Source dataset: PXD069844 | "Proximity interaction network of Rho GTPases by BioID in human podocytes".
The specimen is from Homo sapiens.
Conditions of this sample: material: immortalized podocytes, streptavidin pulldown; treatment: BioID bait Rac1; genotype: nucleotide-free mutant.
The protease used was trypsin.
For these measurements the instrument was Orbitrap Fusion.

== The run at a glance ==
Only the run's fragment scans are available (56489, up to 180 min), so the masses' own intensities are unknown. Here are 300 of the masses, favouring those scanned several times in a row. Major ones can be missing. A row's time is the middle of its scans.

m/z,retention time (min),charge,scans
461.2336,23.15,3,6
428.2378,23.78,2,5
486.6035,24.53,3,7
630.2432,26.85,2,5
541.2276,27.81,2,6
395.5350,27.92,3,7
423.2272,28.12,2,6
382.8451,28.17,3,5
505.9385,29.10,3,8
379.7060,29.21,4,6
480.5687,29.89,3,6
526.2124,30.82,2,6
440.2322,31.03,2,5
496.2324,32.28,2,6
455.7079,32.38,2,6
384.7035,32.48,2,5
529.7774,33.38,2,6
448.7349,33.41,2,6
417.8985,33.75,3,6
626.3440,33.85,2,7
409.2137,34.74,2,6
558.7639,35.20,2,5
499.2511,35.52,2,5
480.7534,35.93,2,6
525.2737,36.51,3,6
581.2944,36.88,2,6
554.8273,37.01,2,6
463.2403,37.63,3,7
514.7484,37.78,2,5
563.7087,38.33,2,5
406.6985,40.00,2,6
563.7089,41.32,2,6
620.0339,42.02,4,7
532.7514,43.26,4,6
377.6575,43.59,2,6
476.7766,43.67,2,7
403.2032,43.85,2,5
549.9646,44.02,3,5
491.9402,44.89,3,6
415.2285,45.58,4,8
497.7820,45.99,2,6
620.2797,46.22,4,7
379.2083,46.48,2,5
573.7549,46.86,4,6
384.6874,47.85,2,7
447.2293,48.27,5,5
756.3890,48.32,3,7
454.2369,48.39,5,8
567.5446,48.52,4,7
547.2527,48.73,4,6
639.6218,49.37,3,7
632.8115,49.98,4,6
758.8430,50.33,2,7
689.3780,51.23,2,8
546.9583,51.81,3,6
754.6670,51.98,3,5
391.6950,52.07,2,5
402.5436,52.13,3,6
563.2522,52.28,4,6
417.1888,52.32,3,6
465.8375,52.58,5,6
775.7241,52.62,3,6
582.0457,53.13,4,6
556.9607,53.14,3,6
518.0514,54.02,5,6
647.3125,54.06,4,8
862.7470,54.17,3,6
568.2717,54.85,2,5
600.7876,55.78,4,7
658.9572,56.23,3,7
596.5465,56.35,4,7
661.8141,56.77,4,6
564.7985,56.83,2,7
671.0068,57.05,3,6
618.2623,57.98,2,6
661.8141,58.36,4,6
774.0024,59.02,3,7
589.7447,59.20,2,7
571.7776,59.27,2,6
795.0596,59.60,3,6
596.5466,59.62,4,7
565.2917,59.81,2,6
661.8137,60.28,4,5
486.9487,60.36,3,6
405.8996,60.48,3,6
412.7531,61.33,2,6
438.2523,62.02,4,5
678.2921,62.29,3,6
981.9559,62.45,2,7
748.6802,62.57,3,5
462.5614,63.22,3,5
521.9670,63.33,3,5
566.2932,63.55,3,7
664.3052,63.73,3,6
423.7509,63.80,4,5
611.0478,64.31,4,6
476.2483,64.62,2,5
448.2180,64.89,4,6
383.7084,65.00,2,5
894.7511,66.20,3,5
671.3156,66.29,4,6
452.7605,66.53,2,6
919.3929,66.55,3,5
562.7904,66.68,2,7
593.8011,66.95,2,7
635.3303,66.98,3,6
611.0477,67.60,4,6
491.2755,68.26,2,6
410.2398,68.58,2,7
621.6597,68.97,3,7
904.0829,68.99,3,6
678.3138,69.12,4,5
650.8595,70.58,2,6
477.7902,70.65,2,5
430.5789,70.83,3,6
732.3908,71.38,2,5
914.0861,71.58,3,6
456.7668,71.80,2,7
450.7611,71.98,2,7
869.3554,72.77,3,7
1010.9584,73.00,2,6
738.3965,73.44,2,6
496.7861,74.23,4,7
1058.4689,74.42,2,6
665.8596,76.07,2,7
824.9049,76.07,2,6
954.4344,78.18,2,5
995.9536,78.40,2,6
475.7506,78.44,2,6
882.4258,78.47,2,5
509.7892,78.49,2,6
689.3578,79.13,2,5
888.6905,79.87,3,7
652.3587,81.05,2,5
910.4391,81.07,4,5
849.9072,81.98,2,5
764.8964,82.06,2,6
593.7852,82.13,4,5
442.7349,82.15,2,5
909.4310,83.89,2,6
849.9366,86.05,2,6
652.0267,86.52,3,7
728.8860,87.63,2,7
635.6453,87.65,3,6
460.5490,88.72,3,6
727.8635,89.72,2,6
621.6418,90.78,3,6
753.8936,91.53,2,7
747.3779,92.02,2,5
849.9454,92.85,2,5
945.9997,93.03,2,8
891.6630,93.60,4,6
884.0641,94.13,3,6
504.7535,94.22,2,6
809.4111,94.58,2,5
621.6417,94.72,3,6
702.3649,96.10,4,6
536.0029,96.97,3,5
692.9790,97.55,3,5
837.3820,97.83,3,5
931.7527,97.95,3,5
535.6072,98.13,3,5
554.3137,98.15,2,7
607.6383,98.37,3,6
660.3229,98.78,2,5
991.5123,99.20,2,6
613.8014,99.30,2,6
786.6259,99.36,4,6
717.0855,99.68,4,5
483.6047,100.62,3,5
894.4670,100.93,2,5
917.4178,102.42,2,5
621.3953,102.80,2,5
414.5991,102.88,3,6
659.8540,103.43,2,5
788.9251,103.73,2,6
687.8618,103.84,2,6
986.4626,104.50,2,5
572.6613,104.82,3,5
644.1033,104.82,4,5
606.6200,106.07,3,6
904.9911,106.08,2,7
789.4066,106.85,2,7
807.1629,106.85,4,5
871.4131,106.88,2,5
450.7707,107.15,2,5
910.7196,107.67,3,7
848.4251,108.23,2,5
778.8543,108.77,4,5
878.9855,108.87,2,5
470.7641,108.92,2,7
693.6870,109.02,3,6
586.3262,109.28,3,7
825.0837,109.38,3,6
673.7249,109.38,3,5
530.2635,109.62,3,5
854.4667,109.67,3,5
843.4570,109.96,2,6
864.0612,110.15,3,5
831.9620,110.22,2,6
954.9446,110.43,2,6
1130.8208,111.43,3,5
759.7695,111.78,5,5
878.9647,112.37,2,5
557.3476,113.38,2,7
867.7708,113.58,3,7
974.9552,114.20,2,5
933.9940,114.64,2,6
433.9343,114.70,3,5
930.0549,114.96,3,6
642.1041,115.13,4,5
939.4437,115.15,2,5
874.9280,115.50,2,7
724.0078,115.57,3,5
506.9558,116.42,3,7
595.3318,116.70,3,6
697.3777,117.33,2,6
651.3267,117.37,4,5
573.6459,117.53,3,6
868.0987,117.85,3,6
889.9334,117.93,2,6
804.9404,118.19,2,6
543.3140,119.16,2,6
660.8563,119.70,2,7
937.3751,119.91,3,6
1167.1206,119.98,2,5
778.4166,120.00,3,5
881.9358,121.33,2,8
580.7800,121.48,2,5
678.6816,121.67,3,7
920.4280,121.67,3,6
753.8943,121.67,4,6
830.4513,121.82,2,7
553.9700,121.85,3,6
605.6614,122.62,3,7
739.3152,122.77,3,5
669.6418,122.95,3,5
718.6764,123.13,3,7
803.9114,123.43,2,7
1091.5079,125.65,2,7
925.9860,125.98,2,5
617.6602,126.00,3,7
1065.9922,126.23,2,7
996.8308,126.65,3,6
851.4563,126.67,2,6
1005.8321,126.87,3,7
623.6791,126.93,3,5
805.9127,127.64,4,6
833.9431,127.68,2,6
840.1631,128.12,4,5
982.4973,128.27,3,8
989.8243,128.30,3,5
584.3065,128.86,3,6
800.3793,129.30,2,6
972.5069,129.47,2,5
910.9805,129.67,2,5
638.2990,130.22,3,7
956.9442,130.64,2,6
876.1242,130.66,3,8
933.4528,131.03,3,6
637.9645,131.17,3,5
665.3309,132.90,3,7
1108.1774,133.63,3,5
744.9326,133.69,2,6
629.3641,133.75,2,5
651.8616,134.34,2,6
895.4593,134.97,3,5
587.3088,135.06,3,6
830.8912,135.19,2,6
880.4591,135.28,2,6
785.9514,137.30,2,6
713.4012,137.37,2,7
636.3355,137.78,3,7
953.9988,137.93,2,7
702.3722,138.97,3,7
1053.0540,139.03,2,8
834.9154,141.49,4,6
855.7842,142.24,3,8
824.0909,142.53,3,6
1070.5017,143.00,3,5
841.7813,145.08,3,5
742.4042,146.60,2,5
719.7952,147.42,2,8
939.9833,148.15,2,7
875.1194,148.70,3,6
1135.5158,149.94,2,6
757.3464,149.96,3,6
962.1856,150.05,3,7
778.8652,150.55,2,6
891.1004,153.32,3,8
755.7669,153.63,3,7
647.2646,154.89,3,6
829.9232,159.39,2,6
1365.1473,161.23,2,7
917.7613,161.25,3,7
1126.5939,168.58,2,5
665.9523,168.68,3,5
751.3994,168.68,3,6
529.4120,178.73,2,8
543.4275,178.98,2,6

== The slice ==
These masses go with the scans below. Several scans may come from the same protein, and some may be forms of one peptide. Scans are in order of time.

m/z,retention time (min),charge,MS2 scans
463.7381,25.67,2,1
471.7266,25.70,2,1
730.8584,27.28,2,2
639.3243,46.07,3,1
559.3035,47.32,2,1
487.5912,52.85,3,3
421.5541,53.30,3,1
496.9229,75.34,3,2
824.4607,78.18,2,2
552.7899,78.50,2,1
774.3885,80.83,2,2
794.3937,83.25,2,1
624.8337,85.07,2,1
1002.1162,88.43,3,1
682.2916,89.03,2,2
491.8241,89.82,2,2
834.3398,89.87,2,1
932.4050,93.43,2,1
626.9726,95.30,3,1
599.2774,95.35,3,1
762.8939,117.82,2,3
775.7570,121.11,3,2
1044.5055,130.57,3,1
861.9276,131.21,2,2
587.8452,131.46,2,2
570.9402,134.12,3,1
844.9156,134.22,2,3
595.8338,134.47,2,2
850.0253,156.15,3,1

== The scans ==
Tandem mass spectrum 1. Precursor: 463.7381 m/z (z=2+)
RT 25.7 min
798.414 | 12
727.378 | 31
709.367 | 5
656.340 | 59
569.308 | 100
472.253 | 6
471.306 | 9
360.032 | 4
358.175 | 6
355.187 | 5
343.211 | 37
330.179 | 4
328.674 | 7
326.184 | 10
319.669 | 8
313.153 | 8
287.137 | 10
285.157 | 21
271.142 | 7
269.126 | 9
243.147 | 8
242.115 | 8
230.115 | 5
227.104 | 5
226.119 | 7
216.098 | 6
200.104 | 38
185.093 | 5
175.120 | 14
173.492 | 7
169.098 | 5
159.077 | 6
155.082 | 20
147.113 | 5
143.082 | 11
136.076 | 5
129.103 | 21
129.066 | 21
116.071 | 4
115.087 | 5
Assignments: 175.120 (y1); 343.211 (y3); 472.253 (y4); 569.308 (y5); 285.157 (y5++); 656.340 (y6); 328.674 (y6++); 727.378 (y7); 798.414 (y8); 129.066 (b2); 200.104 (b3); 271.142 (b4); 358.175 (b5); 326.184 (y3-NH3); 319.669 (y6-H2O++); 709.367 (y7-H2O); 355.187 (y7-H2O++); 243.147 (a4); 330.179 (a5); 115.087 (internal AA-CO); 143.082 (internal AA); 159.077 (internal AS); 169.098 (internal PA); 185.093 (internal SP); 227.104 (internal PE); 230.115 (internal AAS)
Best candidate: GAAASPEPAR - 99%
Source protein: Matrix-remodeling-associated protein 7 (MXRA7, P84157)

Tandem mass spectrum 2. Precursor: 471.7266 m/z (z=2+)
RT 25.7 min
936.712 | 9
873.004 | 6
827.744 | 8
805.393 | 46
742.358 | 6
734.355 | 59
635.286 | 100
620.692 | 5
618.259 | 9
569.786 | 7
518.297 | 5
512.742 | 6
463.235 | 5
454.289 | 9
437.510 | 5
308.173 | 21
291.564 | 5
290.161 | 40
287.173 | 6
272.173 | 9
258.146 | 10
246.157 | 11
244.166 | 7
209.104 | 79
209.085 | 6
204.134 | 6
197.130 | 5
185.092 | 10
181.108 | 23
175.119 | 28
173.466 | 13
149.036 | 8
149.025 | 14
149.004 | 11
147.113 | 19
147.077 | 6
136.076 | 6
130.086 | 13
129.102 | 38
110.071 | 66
Assignments: 175.119 (y1); 635.286 (y5); 734.355 (y6); 805.393 (y7); 209.104 (b2); 308.173 (b3); 618.259 (y5-NH3); 290.161 (b3-H2O); 181.108 (a2); 197.130 (internal VP); 110.071 (Imm-H)
Best candidate: HAVPC(+58.01)TTR - 95%
Source protein: Membrane-associated guanylate kinase, WW and PDZ domain-containing protein 1 (MAGI1, Q96QZ7)

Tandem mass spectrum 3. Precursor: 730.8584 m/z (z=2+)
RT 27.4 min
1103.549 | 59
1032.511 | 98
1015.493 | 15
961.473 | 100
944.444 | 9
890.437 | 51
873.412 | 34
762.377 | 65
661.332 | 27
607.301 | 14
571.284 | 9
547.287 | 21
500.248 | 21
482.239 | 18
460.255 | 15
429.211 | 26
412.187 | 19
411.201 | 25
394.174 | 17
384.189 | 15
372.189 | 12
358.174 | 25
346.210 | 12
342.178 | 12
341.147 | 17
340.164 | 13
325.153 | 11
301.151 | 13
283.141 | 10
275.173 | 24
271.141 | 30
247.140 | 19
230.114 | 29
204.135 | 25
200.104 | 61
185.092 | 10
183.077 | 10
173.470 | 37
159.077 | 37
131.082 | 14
Assignments: 204.135 (y2); 275.173 (y3); 346.210 (y4); 460.255 (y5); 547.287 (y6); 661.332 (y7); 762.377 (y8); 890.437 (y9); 961.473 (y10); 1032.511 (y11); 1103.549 (y12); 159.077 (b2); 230.114 (b3); 358.174 (b4); 429.211 (b5); 500.248 (b6); 571.284 (b7); 873.412 (y9-NH3); 944.444 (y10-NH3); 1015.493 (y11-NH3); 607.301 (y13-H2O++); 340.164 (b4-H2O); 341.147 (b4-NH3); 411.201 (b5-H2O); 412.187 (b5-NH3); 482.239 (b6-H2O); 131.082 (a2); 200.104 (internal AQ); 271.141 (internal AAQ); 283.141 (internal AQT-H2O); 301.151 (internal AQT); 342.178 (internal AAQA); 372.189 (internal AAQT)
Best candidate: SAAQAAAQTNSNAAGK - 99%
Source protein: SERPINE1 mRNA-binding protein 1 (SERBP1, Q8NC51)

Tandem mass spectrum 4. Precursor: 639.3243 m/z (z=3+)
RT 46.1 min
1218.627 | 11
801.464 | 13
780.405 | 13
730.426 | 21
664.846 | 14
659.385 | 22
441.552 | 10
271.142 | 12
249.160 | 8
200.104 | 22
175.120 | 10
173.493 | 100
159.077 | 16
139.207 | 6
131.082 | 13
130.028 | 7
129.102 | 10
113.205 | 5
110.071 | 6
Assignments: 175.120 (y1); 659.385 (y5); 730.426 (y6); 801.464 (y7); 159.077 (b2); 664.846 (y12-NH3++); 131.082 (a2); 200.104 (internal AAG); 271.142 (internal AAQ)
Best candidate: SAAQAAAQTNSNAAGK(+58.01)QLR - 35%
Source protein: SERPINE1 mRNA-binding protein 1 (SERBP1, Q8NC51), if the peptide is right

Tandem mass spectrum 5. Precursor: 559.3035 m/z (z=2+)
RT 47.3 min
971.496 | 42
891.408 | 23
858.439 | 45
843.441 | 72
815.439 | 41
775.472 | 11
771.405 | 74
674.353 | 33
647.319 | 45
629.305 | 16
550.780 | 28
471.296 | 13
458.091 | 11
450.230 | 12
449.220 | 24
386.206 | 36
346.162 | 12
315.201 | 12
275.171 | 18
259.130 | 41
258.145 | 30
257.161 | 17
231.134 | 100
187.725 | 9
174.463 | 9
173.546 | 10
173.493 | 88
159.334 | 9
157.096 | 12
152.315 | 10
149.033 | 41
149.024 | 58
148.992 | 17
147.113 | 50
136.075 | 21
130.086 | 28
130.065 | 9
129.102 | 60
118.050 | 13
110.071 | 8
Assignments: 147.113 (y1); 275.171 (y2); 471.296 (y4); 449.220 (b3); 647.319 (b5); 843.441 (b7); 971.496 (b8); 129.102 (y1-H2O); 130.086 (y1-NH3); 257.161 (y2-H2O); 258.145 (y2-NH3); 629.305 (b5-H2O); 550.780 (precursor-NH3++); 136.075 (Imm-Y)
Best candidate: (+27.99)-YTRPTPVQK - 50%; or YT(+27.99)RPTPVQK - 25%
Source protein: ATP-dependent RNA helicase DDX3X (DDX3X, O00571) (or a close relative), if the peptide is right

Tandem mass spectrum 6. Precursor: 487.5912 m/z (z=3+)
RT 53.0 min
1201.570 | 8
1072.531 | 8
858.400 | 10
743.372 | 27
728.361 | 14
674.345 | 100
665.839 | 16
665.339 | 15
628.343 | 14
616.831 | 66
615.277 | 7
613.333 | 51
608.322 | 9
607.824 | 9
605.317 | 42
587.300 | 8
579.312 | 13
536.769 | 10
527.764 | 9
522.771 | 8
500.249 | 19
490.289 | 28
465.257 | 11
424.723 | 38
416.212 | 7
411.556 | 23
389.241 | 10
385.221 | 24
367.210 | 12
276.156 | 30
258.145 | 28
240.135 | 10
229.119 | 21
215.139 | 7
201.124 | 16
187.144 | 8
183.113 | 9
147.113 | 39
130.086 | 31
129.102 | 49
Assignments: 147.113 (y1); 276.156 (y2); 389.241 (y3); 490.289 (y4); 605.317 (y5); 367.210 (y6++); 424.723 (y7++); 616.831 (y10++); 411.556 (y10+++); 674.345 (y11++); 229.119 (b2); 613.333 (b5); 728.361 (b6); 1072.531 (b9); 536.769 (b9++); 129.102 (y1-H2O); 130.086 (y1-NH3); 258.145 (y2-H2O); 587.300 (y5-H2O); 416.212 (y7-NH3++); 607.824 (y10-H2O++); 608.322 (y10-NH3++); 665.339 (y11-H2O++); 527.764 (b9-H2O++); 201.124 (a2); 187.144 (internal TI-CO); 215.139 (internal TI); 385.221 (internal DLR); 500.249 (internal DLRD); 665.839 (y11-H2O++ M+1)
Best candidate: LDLRDDKDTIEK - 99%
Source protein: Ras-related C3 botulinum toxin substrate 1 (RAC1, P63000) (or a close relative)

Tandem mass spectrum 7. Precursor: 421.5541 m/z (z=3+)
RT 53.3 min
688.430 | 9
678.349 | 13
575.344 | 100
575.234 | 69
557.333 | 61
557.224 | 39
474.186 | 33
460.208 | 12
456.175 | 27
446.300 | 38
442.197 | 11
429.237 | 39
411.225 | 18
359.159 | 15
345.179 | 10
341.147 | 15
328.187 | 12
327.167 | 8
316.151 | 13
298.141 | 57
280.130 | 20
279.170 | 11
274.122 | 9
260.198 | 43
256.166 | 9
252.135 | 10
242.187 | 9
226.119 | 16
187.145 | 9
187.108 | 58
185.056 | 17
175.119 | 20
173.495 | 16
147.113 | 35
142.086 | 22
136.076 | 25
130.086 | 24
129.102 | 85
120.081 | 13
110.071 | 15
Assignments: 147.113 (y1); 260.198 (y2); 446.300 (y3); 575.344 (y4); 688.430 (y5); 359.159 (b3); 474.186 (b4); 575.234 (b5); 129.102 (y1-H2O); 130.086 (y1-NH3); 242.187 (y2-H2O); 557.333 (y4-H2O); 279.170 (y4-H2O++); 341.147 (b3-H2O); 456.175 (b4-H2O); 557.224 (b5-H2O); 298.141 (internal EK(+58.01)-H2O); 316.151 (internal EK(+58.01)); 327.167 (internal KDT-H2O); 345.179 (internal KDT); 411.225 (internal IEK(+58.01)-H2O); 429.237 (internal IEK(+58.01)); 460.208 (internal DKDT)
Best candidate: DDKDTIEK(+58.01)LK - 75%
Source protein: Ras-related C3 botulinum toxin substrate 1 (RAC1, P63000) (or a close relative), if the peptide is right

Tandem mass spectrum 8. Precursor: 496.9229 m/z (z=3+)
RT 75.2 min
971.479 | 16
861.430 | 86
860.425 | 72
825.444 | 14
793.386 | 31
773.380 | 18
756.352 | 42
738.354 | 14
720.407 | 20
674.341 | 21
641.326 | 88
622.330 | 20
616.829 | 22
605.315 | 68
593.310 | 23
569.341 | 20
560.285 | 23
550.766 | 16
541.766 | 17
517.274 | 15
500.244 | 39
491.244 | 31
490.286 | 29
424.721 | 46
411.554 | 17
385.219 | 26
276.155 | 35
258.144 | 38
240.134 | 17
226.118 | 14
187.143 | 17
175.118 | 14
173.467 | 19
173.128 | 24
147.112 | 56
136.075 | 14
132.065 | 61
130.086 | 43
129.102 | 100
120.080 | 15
Compared with scan 6, the neutral mass is about 28.00 Da heavier. Shared peaks include that scan's y1, y2, y4, y5, y7++, y10++, y10+++ and y11++. Moved by the same mass, divided by the ion's charge: that scan's b5 to 641.326, b6 to 756.352, b9++ to 550.766.
Assignments: 147.112 (y1); 276.155 (y2); 490.286 (y4); 605.315 (y5); 424.721 (y7++); 560.285 (y9++); 616.829 (y10++); 411.554 (y10+++); 674.341 (y11++); 641.326 (b5); 756.352 (b6); 500.244 (b8++); 550.766 (b9++); 129.102 (y1-H2O); 130.086 (y1-NH3); 258.144 (y2-H2O); 541.766 (b9-H2O++); 491.244 (precursor-NH3+++); 385.219 (internal DLR)
Best candidate: (+27.99)-LDLRDDKDTIEK - 90%
Source protein: Ras-related C3 botulinum toxin substrate 1 (RAC1, P63000) (or a close relative)

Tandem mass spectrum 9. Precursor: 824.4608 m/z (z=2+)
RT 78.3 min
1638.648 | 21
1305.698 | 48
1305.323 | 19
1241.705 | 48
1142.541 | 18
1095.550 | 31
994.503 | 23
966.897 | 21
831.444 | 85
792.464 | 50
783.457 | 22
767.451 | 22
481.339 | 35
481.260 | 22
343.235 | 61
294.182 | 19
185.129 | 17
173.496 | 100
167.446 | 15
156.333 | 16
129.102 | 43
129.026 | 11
Assignments: 831.444 (y8); 994.503 (y9); 1095.550 (y10); 1305.698 (y12); 343.235 (b3); 129.102 (y1-H2O); 792.464 (precursor-CH4SO++)
Best candidate: KLTPITYPQGLAM(+15.99)AK - 90%
Source protein: Ras-related C3 botulinum toxin substrate 1 (RAC1, P63000)

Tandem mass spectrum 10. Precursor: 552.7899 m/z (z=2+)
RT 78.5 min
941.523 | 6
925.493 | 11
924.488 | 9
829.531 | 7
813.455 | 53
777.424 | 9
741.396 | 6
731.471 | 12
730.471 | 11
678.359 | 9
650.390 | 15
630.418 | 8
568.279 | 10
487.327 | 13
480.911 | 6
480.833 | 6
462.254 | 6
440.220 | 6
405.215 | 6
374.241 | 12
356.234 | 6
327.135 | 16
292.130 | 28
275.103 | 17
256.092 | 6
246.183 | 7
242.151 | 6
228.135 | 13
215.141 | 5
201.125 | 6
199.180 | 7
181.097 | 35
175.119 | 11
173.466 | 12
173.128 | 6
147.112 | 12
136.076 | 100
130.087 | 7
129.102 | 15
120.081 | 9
Assignments: 147.112 (y1); 246.183 (y2); 374.241 (y3); 487.327 (y4); 650.390 (y5); 813.455 (y6); 941.523 (y7); 292.130 (b2); 129.102 (y1-H2O); 130.087 (y1-NH3); 924.488 (y7-NH3); 275.103 (b2-NH3); 228.135 (internal QV); 242.151 (internal LQ); 327.135 (internal YY); 405.215 (internal YLQ); 440.220 (internal YYL); 568.279 (internal QYYL); 136.076 (Imm-Y); 925.493 (y7-NH3 M+1)
Best candidate: YQYYLQVK - 99%
Source protein: Tyrosine-protein phosphatase non-receptor type 14 (PTPN14, Q15678)

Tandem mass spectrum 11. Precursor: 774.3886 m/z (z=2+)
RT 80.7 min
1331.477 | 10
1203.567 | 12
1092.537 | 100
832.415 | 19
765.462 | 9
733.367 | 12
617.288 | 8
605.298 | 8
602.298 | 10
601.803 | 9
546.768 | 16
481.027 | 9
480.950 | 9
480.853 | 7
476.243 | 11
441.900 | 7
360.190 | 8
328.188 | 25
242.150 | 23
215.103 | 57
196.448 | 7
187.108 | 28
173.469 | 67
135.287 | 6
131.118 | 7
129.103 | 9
Assignments: 476.243 (y4); 605.298 (y5); 832.415 (y7); 1092.537 (y9); 546.768 (y9++); 215.103 (b2); 328.188 (b3); 129.103 (y1-H2O); 1203.567 (y10-NH3); 601.803 (y10-H2O++); 187.108 (a2); 242.150 (internal LQ); 360.190 (internal PYV)
Best candidate: DVLQPYVQESQNK - 99%
Source protein: Metalloreductase STEAP3 (STEAP3, Q658P3)

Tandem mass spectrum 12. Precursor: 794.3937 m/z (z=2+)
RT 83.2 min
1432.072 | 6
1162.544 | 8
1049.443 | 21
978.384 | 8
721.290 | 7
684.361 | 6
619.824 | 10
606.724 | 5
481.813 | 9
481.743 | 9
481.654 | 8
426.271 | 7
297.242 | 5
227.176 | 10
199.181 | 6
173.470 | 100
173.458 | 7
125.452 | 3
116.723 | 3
Assignments: 721.290 (y5); 978.384 (y7); 1049.443 (y8); 227.176 (b2); 426.271 (b4); 199.181 (a2)
Best candidate: LLAQLAQEC(+58.01)QEQR - 90%
Source protein: 1-phosphatidylinositol 4,5-bisphosphate phosphodiesterase beta-3 (PLCB3, Q01970)

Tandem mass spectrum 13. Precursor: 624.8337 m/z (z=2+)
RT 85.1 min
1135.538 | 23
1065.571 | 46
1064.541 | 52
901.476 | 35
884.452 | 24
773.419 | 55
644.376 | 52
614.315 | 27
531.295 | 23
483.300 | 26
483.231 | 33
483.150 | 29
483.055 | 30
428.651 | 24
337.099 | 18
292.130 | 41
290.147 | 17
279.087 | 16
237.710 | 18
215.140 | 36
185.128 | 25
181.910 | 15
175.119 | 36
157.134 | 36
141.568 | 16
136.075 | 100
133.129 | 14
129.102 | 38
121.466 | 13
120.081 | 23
Assignments: 175.119 (y1); 290.147 (y2); 531.295 (y4); 644.376 (y5); 773.419 (y6); 901.476 (y7); 1064.541 (y8); 185.128 (b2); 884.452 (y7-NH3); 157.134 (a2); 292.130 (internal YQ); 136.075 (Imm-Y)
Best candidate: LAYQELQIDR - 99%
Source protein: ADP-ribosylation factor GTPase-activating protein 2 (ARFGAP2, Q8N6H7)

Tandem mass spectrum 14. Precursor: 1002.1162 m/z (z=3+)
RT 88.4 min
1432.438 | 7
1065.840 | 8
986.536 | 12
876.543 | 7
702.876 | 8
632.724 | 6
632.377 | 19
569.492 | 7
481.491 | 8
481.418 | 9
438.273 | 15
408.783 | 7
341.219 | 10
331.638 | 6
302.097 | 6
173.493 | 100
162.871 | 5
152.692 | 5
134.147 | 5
Assignments: 341.219 (y3); 438.273 (y4); 632.377 (y6); 986.536 (y10); 302.097 (b3)
Best candidate: ADDFPVRDDPSDVTDEDEGPAEPPPPPK - 60%
Source protein: Rab-like protein 6 (RABL6, Q3YEC7), if the peptide is right

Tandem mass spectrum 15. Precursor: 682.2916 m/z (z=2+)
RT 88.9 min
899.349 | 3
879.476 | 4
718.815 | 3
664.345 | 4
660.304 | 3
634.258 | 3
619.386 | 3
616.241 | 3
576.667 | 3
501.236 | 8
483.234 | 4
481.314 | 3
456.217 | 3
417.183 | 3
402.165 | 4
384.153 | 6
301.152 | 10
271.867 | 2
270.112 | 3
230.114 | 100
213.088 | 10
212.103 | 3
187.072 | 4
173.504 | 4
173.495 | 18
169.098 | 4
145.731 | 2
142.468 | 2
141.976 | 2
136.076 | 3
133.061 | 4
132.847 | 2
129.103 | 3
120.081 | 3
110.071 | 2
Assignments: 133.061 (y1); 230.114 (y2); 301.152 (y3); 187.072 (b2); 402.165 (b4); 501.236 (b5); 212.103 (y2-H2O); 213.088 (y2-NH3); 270.112 (b3-H2O); 384.153 (b4-H2O); 899.349 (b10-NH3); 169.098 (internal AP); 120.081 (Imm-F)
Best candidate: DATNVGDEGGFAPN - 90%
Source protein: Alpha-enolase (ENO1, P06733) (or a close relative)

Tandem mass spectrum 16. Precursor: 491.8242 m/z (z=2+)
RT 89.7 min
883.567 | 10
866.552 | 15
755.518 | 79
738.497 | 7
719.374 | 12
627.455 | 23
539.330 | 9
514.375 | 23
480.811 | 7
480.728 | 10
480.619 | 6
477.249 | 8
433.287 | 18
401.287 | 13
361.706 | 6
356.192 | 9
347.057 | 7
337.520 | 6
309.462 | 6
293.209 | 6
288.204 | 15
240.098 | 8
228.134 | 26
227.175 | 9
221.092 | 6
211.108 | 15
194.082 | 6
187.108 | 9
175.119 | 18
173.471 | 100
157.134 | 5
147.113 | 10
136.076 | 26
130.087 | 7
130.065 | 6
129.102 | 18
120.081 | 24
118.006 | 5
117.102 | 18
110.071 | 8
Assignments: 175.119 (y1); 288.204 (y2); 401.287 (y3); 514.375 (y4); 627.455 (y5); 755.518 (y6); 883.567 (y7); 228.134 (b2); 356.192 (b3); 738.497 (y6-NH3); 866.552 (y7-NH3); 211.108 (b2-NH3); 227.175 (internal IL)
Best candidate: VQQILLLR - 99%
Source protein: Ankyrin repeat domain-containing protein 26 (ANKRD26, Q9UPS8)

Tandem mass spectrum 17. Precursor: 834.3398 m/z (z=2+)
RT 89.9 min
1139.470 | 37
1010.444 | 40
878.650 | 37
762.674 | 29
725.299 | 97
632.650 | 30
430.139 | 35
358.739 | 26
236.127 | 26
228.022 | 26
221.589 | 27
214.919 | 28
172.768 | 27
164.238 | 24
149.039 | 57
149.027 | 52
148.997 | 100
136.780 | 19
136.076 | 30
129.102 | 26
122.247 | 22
Assignments: 725.299 (y5); 1010.444 (y8); 1139.470 (y9); 136.076 (Imm-Y)
Best candidate: AFYM(+15.99)EEGVPYC(+58.01)ER - 90%
Source protein: PDZ and LIM domain protein 7 (PDLIM7, Q9NR12)

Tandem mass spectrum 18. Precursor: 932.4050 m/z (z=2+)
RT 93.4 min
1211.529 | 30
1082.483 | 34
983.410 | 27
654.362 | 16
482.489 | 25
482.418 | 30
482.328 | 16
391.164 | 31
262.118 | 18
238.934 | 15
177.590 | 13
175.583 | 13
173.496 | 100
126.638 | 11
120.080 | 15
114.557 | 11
Assignments: 983.410 (y8); 1082.483 (y9); 1211.529 (y10); 262.118 (b2); 391.164 (b3); 120.080 (Imm-F)
Best candidate: FNEYVEVTDAQDYDR - 90%
Source protein: Phosphatase and actin regulator 4 (PHACTR4, Q8IZ21)

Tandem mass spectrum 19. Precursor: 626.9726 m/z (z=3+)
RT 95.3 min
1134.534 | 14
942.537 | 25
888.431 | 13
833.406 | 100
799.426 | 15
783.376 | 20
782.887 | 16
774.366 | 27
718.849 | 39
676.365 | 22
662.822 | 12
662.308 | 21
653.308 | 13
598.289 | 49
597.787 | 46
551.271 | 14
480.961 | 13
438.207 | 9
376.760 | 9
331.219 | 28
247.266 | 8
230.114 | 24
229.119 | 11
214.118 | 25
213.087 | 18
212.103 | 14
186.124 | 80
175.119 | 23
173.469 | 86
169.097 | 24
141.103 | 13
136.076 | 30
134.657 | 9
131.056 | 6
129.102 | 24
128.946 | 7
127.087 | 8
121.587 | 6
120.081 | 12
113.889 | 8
Assignments: 175.119 (y1); 331.219 (y2); 597.787 (y9++); 662.308 (y10++); 718.849 (y11++); 782.887 (y12++); 833.406 (y13++); 214.118 (b2); 653.308 (y10-H2O++); 774.366 (y12-NH3++); 186.124 (a2); 212.103 (internal TQ-H2O); 230.114 (internal TQ); 120.081 (Imm-F); 598.289 (y9++ M+1)
Best candidate: NVTQIEPFC(+58.01)LETDRR - 99%
Source protein: Targeting protein for Xklp2 (TPX2, Q9ULW0)

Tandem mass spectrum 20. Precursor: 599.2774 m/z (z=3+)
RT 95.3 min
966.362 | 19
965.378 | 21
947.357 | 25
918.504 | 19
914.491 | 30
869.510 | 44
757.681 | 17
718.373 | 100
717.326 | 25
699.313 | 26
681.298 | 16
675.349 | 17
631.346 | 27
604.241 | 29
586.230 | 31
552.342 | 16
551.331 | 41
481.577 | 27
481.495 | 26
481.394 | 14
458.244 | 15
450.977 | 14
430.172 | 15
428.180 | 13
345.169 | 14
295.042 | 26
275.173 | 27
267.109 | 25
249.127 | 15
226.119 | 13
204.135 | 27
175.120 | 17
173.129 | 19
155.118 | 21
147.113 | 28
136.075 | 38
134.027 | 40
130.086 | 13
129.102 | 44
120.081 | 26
Assignments: 147.113 (y1); 204.135 (y2); 275.173 (y3); 631.346 (y6); 718.373 (y7); 918.504 (y9); 267.109 (b2); 430.172 (b3); 604.241 (b5); 717.326 (b6); 965.378 (b8); 129.102 (y1-H2O); 130.086 (y1-NH3); 586.230 (b5-H2O); 699.313 (b6-H2O); 947.357 (b8-H2O); 136.075 (Imm-Y)
Best candidate: EHYSSLC(+58.01)SLSDQLAGK - 99%
Source protein: Metalloreductase STEAP3 (STEAP3, Q658P3)

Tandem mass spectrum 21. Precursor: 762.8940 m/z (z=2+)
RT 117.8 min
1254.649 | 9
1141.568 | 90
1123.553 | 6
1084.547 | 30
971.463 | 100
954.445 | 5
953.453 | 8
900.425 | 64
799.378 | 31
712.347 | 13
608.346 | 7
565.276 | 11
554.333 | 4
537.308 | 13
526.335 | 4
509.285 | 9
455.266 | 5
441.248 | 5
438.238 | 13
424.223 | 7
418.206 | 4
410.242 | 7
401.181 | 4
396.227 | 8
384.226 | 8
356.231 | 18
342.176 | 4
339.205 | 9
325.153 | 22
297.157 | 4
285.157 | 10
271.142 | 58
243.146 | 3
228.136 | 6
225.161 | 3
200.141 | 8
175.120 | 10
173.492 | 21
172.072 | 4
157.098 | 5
Assignments: 175.120 (y1); 418.206 (y3); 565.276 (y4); 712.347 (y5); 799.378 (y6); 900.425 (y7); 971.463 (y8); 1084.547 (y9); 1141.568 (y10); 1254.649 (y11); 157.098 (b2); 271.142 (b3); 384.226 (b4); 441.248 (b5); 554.333 (b6); 401.181 (y3-NH3); 953.453 (y8-H2O); 954.445 (y8-NH3); 1123.553 (y10-H2O); 424.223 (b5-NH3); 537.308 (b6-NH3); 608.346 (b7-NH3); 243.146 (a3); 356.231 (a4); 526.335 (a6); 172.072 (internal GN); 200.141 (internal NL-CO); 228.136 (internal NL); 285.157 (internal GNL); 342.176 (internal GNLG)
Best candidate: VGNLGLATSFFNER - 99%
Source protein: ATP-dependent RNA helicase DDX3X (DDX3X, O00571)

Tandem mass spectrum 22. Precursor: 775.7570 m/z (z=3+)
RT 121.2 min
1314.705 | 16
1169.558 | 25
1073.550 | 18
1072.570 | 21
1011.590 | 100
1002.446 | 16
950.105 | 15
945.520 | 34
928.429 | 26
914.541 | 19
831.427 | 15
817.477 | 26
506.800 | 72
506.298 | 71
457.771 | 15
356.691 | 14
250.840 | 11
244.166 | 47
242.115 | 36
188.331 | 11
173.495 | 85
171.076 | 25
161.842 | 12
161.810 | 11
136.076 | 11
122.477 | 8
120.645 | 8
Assignments: 817.477 (y7); 914.541 (y8); 457.771 (y8++); 1011.590 (y9); 506.298 (y9++); 171.076 (b2); 242.115 (b3); 831.427 (b9); 1072.570 (b11); 1314.705 (b13); 506.800 (y9++ M+1)
Best candidate: (+42.01)-AGAQPGVHALQLEPPTVVETLR - 90%
Source protein: 1-phosphatidylinositol 4,5-bisphosphate phosphodiesterase beta-3 (PLCB3, Q01970)

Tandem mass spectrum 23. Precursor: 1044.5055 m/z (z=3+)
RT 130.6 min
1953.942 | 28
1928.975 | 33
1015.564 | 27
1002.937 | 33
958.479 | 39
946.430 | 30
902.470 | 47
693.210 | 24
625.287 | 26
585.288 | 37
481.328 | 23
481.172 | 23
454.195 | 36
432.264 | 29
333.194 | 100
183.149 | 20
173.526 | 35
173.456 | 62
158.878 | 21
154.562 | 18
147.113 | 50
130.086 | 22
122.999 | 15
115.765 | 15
Assignments: 147.113 (y1); 333.194 (y2); 432.264 (y3); 902.470 (y7); 1015.564 (y8); 958.479 (y17++); 585.288 (b6); 130.086 (y1-NH3); 454.195 (b5-H2O)
Best candidate: EAAAELESGSIASPLGSTDESNLNQDLVWK - 60%
Source protein: Ankyrin repeat domain-containing protein 26 (ANKRD26, Q9UPS8), if the peptide is right

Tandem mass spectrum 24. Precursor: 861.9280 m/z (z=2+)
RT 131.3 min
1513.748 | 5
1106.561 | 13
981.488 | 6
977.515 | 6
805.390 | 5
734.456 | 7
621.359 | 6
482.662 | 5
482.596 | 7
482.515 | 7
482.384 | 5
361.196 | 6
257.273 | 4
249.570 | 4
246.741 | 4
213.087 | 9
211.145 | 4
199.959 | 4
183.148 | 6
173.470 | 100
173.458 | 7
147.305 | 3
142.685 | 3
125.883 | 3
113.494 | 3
Assignments: 361.196 (y2); 621.359 (y4); 977.515 (y7); 1106.561 (y8); 805.390 (y12++); 211.145 (b2); 183.148 (a2)
Best candidate: LPDYQEQDIFLWR - 50%; or IPDYQEQDIFLWR - 50%
Source protein: Membrane-associated guanylate kinase, WW and PDZ domain-containing protein 1 (MAGI1, Q96QZ7)

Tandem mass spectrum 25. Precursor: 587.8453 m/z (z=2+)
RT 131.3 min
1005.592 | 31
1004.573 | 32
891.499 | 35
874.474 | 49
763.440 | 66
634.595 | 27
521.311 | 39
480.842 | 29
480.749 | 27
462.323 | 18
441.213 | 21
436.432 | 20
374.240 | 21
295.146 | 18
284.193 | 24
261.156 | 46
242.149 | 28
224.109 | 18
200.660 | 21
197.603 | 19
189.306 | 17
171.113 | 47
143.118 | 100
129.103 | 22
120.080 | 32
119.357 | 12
Assignments: 261.156 (y2); 374.240 (y3); 521.311 (y4); 763.440 (y6); 891.499 (y7); 1004.573 (y8); 171.113 (b2); 284.193 (b3); 129.103 (y1-H2O); 874.474 (y7-NH3); 143.118 (a2); 242.149 (internal LQ); 120.080 (Imm-F)
Best candidate: GILQELFLNK - 99%
Source protein: Serine/threonine-protein phosphatase 1 regulatory subunit 10 (PPP1R10, Q96QC0)

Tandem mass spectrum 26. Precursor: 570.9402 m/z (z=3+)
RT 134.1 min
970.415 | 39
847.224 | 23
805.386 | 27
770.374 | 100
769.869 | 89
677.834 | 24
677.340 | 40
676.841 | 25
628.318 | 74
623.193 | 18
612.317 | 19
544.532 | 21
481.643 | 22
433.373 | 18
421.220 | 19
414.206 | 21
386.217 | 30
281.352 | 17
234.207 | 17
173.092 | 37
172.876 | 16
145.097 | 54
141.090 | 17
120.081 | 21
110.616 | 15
Assignments: 386.217 (y4); 628.318 (y8); 612.317 (y13++); 676.841 (y14++); 769.869 (y16++); 805.386 (y17++); 173.092 (b2); 970.415 (b9); 145.097 (a2); 120.081 (Imm-F); 677.340 (y14++ M+1); 770.374 (y16++ M+1)
Best candidate: TAADELEAFLGGGAPGGR and a sodium ion in place of a proton (+21.982 Da), position not fixed by the fragments - 40%
Source protein: Rab-like protein 6 (RABL6, Q3YEC7), if the peptide is right

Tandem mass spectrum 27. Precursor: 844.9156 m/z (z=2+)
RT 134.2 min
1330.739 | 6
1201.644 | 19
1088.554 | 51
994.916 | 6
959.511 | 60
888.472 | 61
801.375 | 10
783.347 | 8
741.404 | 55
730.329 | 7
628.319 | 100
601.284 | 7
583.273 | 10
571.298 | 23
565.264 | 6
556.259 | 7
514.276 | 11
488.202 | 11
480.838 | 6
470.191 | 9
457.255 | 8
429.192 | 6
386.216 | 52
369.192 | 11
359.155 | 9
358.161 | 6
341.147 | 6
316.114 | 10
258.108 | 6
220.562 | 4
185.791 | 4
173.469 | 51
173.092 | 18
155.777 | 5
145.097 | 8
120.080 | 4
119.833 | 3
Assignments: 386.216 (y4); 457.255 (y5); 514.276 (y6); 571.298 (y7); 628.319 (y8); 741.404 (y9); 888.472 (y10); 959.511 (y11); 1088.554 (y12); 1201.644 (y13); 173.092 (b2); 359.155 (b4); 488.202 (b5); 601.284 (b6); 730.329 (b7); 369.192 (y4-NH3); 341.147 (b4-H2O); 470.191 (b5-H2O); 583.273 (b6-H2O); 145.097 (a2); 258.108 (internal AAD); 316.114 (internal ADE); 358.161 (internal DEL); 120.080 (Imm-F)
Best candidate: TAADELEAFLGGGAPGGR - 99%
Source protein: Rab-like protein 6 (RABL6, Q3YEC7)

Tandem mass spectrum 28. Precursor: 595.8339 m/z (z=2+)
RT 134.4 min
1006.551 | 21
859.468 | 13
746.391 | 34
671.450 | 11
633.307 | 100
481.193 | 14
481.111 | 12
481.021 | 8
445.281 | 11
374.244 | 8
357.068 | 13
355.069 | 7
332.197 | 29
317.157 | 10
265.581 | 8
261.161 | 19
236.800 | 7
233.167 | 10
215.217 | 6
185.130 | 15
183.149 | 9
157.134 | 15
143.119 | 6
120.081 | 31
Assignments: 633.307 (y5); 317.157 (y5++); 746.391 (y6); 859.468 (y7); 1006.551 (y8); 185.130 (b2); 332.197 (b3); 445.281 (b4); 157.134 (a2); 233.167 (internal LF-CO); 261.161 (internal LF); 374.244 (internal LFL); 120.081 (Imm-F)
Best candidate: ALFLLPC(+58.01)ISR - 90%
Source protein: Metalloreductase STEAP3 (STEAP3, Q658P3)

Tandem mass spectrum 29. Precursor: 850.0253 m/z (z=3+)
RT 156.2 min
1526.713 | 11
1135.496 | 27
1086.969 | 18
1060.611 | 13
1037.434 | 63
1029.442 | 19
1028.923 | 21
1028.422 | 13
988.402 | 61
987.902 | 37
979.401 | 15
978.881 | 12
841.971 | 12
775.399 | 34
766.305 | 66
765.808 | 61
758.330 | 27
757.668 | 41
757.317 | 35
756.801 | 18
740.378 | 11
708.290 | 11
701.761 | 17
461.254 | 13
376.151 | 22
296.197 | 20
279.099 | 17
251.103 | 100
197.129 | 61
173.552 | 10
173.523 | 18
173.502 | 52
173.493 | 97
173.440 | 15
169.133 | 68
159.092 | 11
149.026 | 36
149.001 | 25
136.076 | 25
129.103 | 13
Assignments: 461.254 (y3); 775.399 (y6); 765.808 (y12++); 987.902 (y16++); 1037.434 (y17++); 1086.969 (y18++); 1135.496 (y19++); 279.099 (b2); 376.151 (b3); 129.103 (y1-H2O); 756.801 (y12-H2O++); 1028.422 (y17-H2O++); 1028.923 (y17-NH3++); 251.103 (a2); 169.133 (internal PV-CO); 197.129 (internal PV); 296.197 (internal PVV); 136.076 (Imm-Y); 159.092 (Imm-W); 766.305 (y12++ M+1); 988.402 (y16++ M+1)
Best candidate: DYPVVSIEDPFDQDDWGAWQK with a calcium ion in place of two protons (+37.947 Da); the site is not settled - 40%
Source protein: Alpha-enolase (ENO1, P06733), if the peptide is right

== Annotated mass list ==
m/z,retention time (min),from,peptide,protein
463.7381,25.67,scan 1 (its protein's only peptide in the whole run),GAAASPEPAR,MXRA7 (rests on one peptide)
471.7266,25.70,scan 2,HAVPC(+58.01)TTR,MAGI1
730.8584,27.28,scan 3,SAAQAAAQTNSNAAGK,SERBP1
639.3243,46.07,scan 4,SAAQAAAQTNSNAAGK(+58.01)QLR (only a guess),"SERBP1, if the peptide is right"
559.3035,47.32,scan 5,(+27.99)-YTRPTPVQK (uncertain),"DDX3X (or a close relative), if the peptide is right"
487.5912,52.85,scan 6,LDLRDDKDTIEK,RAC1 (or a close relative)
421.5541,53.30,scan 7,DDKDTIEK(+58.01)LK (uncertain),"RAC1 (or a close relative), if the peptide is right"
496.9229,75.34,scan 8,(+27.99)-LDLRDDKDTIEK,RAC1 (or a close relative)
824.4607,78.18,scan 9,KLTPITYPQGLAM(+15.99)AK,RAC1
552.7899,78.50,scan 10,YQYYLQVK,PTPN14
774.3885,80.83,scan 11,DVLQPYVQESQNK,STEAP3
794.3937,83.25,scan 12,LLAQLAQEC(+58.01)QEQR,PLCB3
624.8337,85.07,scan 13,LAYQELQIDR,ARFGAP2
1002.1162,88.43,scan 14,ADDFPVRDDPSDVTDEDEGPAEPPPPPK (uncertain),"RABL6, if the peptide is right"
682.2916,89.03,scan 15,DATNVGDEGGFAPN,ENO1 (or a close relative)
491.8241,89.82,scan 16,VQQILLLR,ANKRD26
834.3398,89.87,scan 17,AFYM(+15.99)EEGVPYC(+58.01)ER,PDLIM7
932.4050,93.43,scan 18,FNEYVEVTDAQDYDR,PHACTR4
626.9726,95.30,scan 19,NVTQIEPFC(+58.01)LETDRR,TPX2
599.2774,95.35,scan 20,EHYSSLC(+58.01)SLSDQLAGK,STEAP3
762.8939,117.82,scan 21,VGNLGLATSFFNER,DDX3X
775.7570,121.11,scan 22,(+42.01)-AGAQPGVHALQLEPPTVVETLR,PLCB3
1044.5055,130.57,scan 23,EAAAELESGSIASPLGSTDESNLNQDLVWK (uncertain),"ANKRD26, if the peptide is right"
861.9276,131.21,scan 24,LPDYQEQDIFLWR (I or L uncertain),MAGI1
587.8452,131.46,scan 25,GILQELFLNK,PPP1R10
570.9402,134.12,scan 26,"TAADELEAFLGGGAPGGR and a sodium ion in place of a proton (+21.982 Da), position not fixed by the fragments (only a guess)","RABL6, if the peptide is right"
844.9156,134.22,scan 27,TAADELEAFLGGGAPGGR,RABL6
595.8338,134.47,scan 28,ALFLLPC(+58.01)ISR,STEAP3
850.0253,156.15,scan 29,"DYPVVSIEDPFDQDDWGAWQK and a calcium ion in place of two protons (+37.947 Da), position not fixed by the fragments (only a guess)","ENO1, if the peptide is right"

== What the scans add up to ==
- Scans 2 and 24: 2 peptides of Membrane-associated guanylate kinase, WW and PDZ domain-containing protein 1 (MAGI1, Q96QZ7). These scans cover residues 140-147 and 834-846 of its 1491 residues.
- Scans 6, 8 and 9: 2 peptides of Ras-related C3 botulinum toxin substrate 1 (RAC1, P63000). These scans cover residues 117-128 and 133-147 of its 192 residues. 1 of the peptides could also come from a close relative. Scan 7 may belong here too.
- Scans 11, 20 and 28: 3 peptides of Metalloreductase STEAP3 (STEAP3, Q658P3). These scans cover residues 94-109, 234-246 and 447-456 of its 488 residues.
- Scans 12 and 22: 2 peptides of 1-phosphatidylinositol 4,5-bisphosphate phosphodiesterase beta-3 (PLCB3, Q01970). These scans cover residues 2-23 and 1168-1180 of its 1234 residues.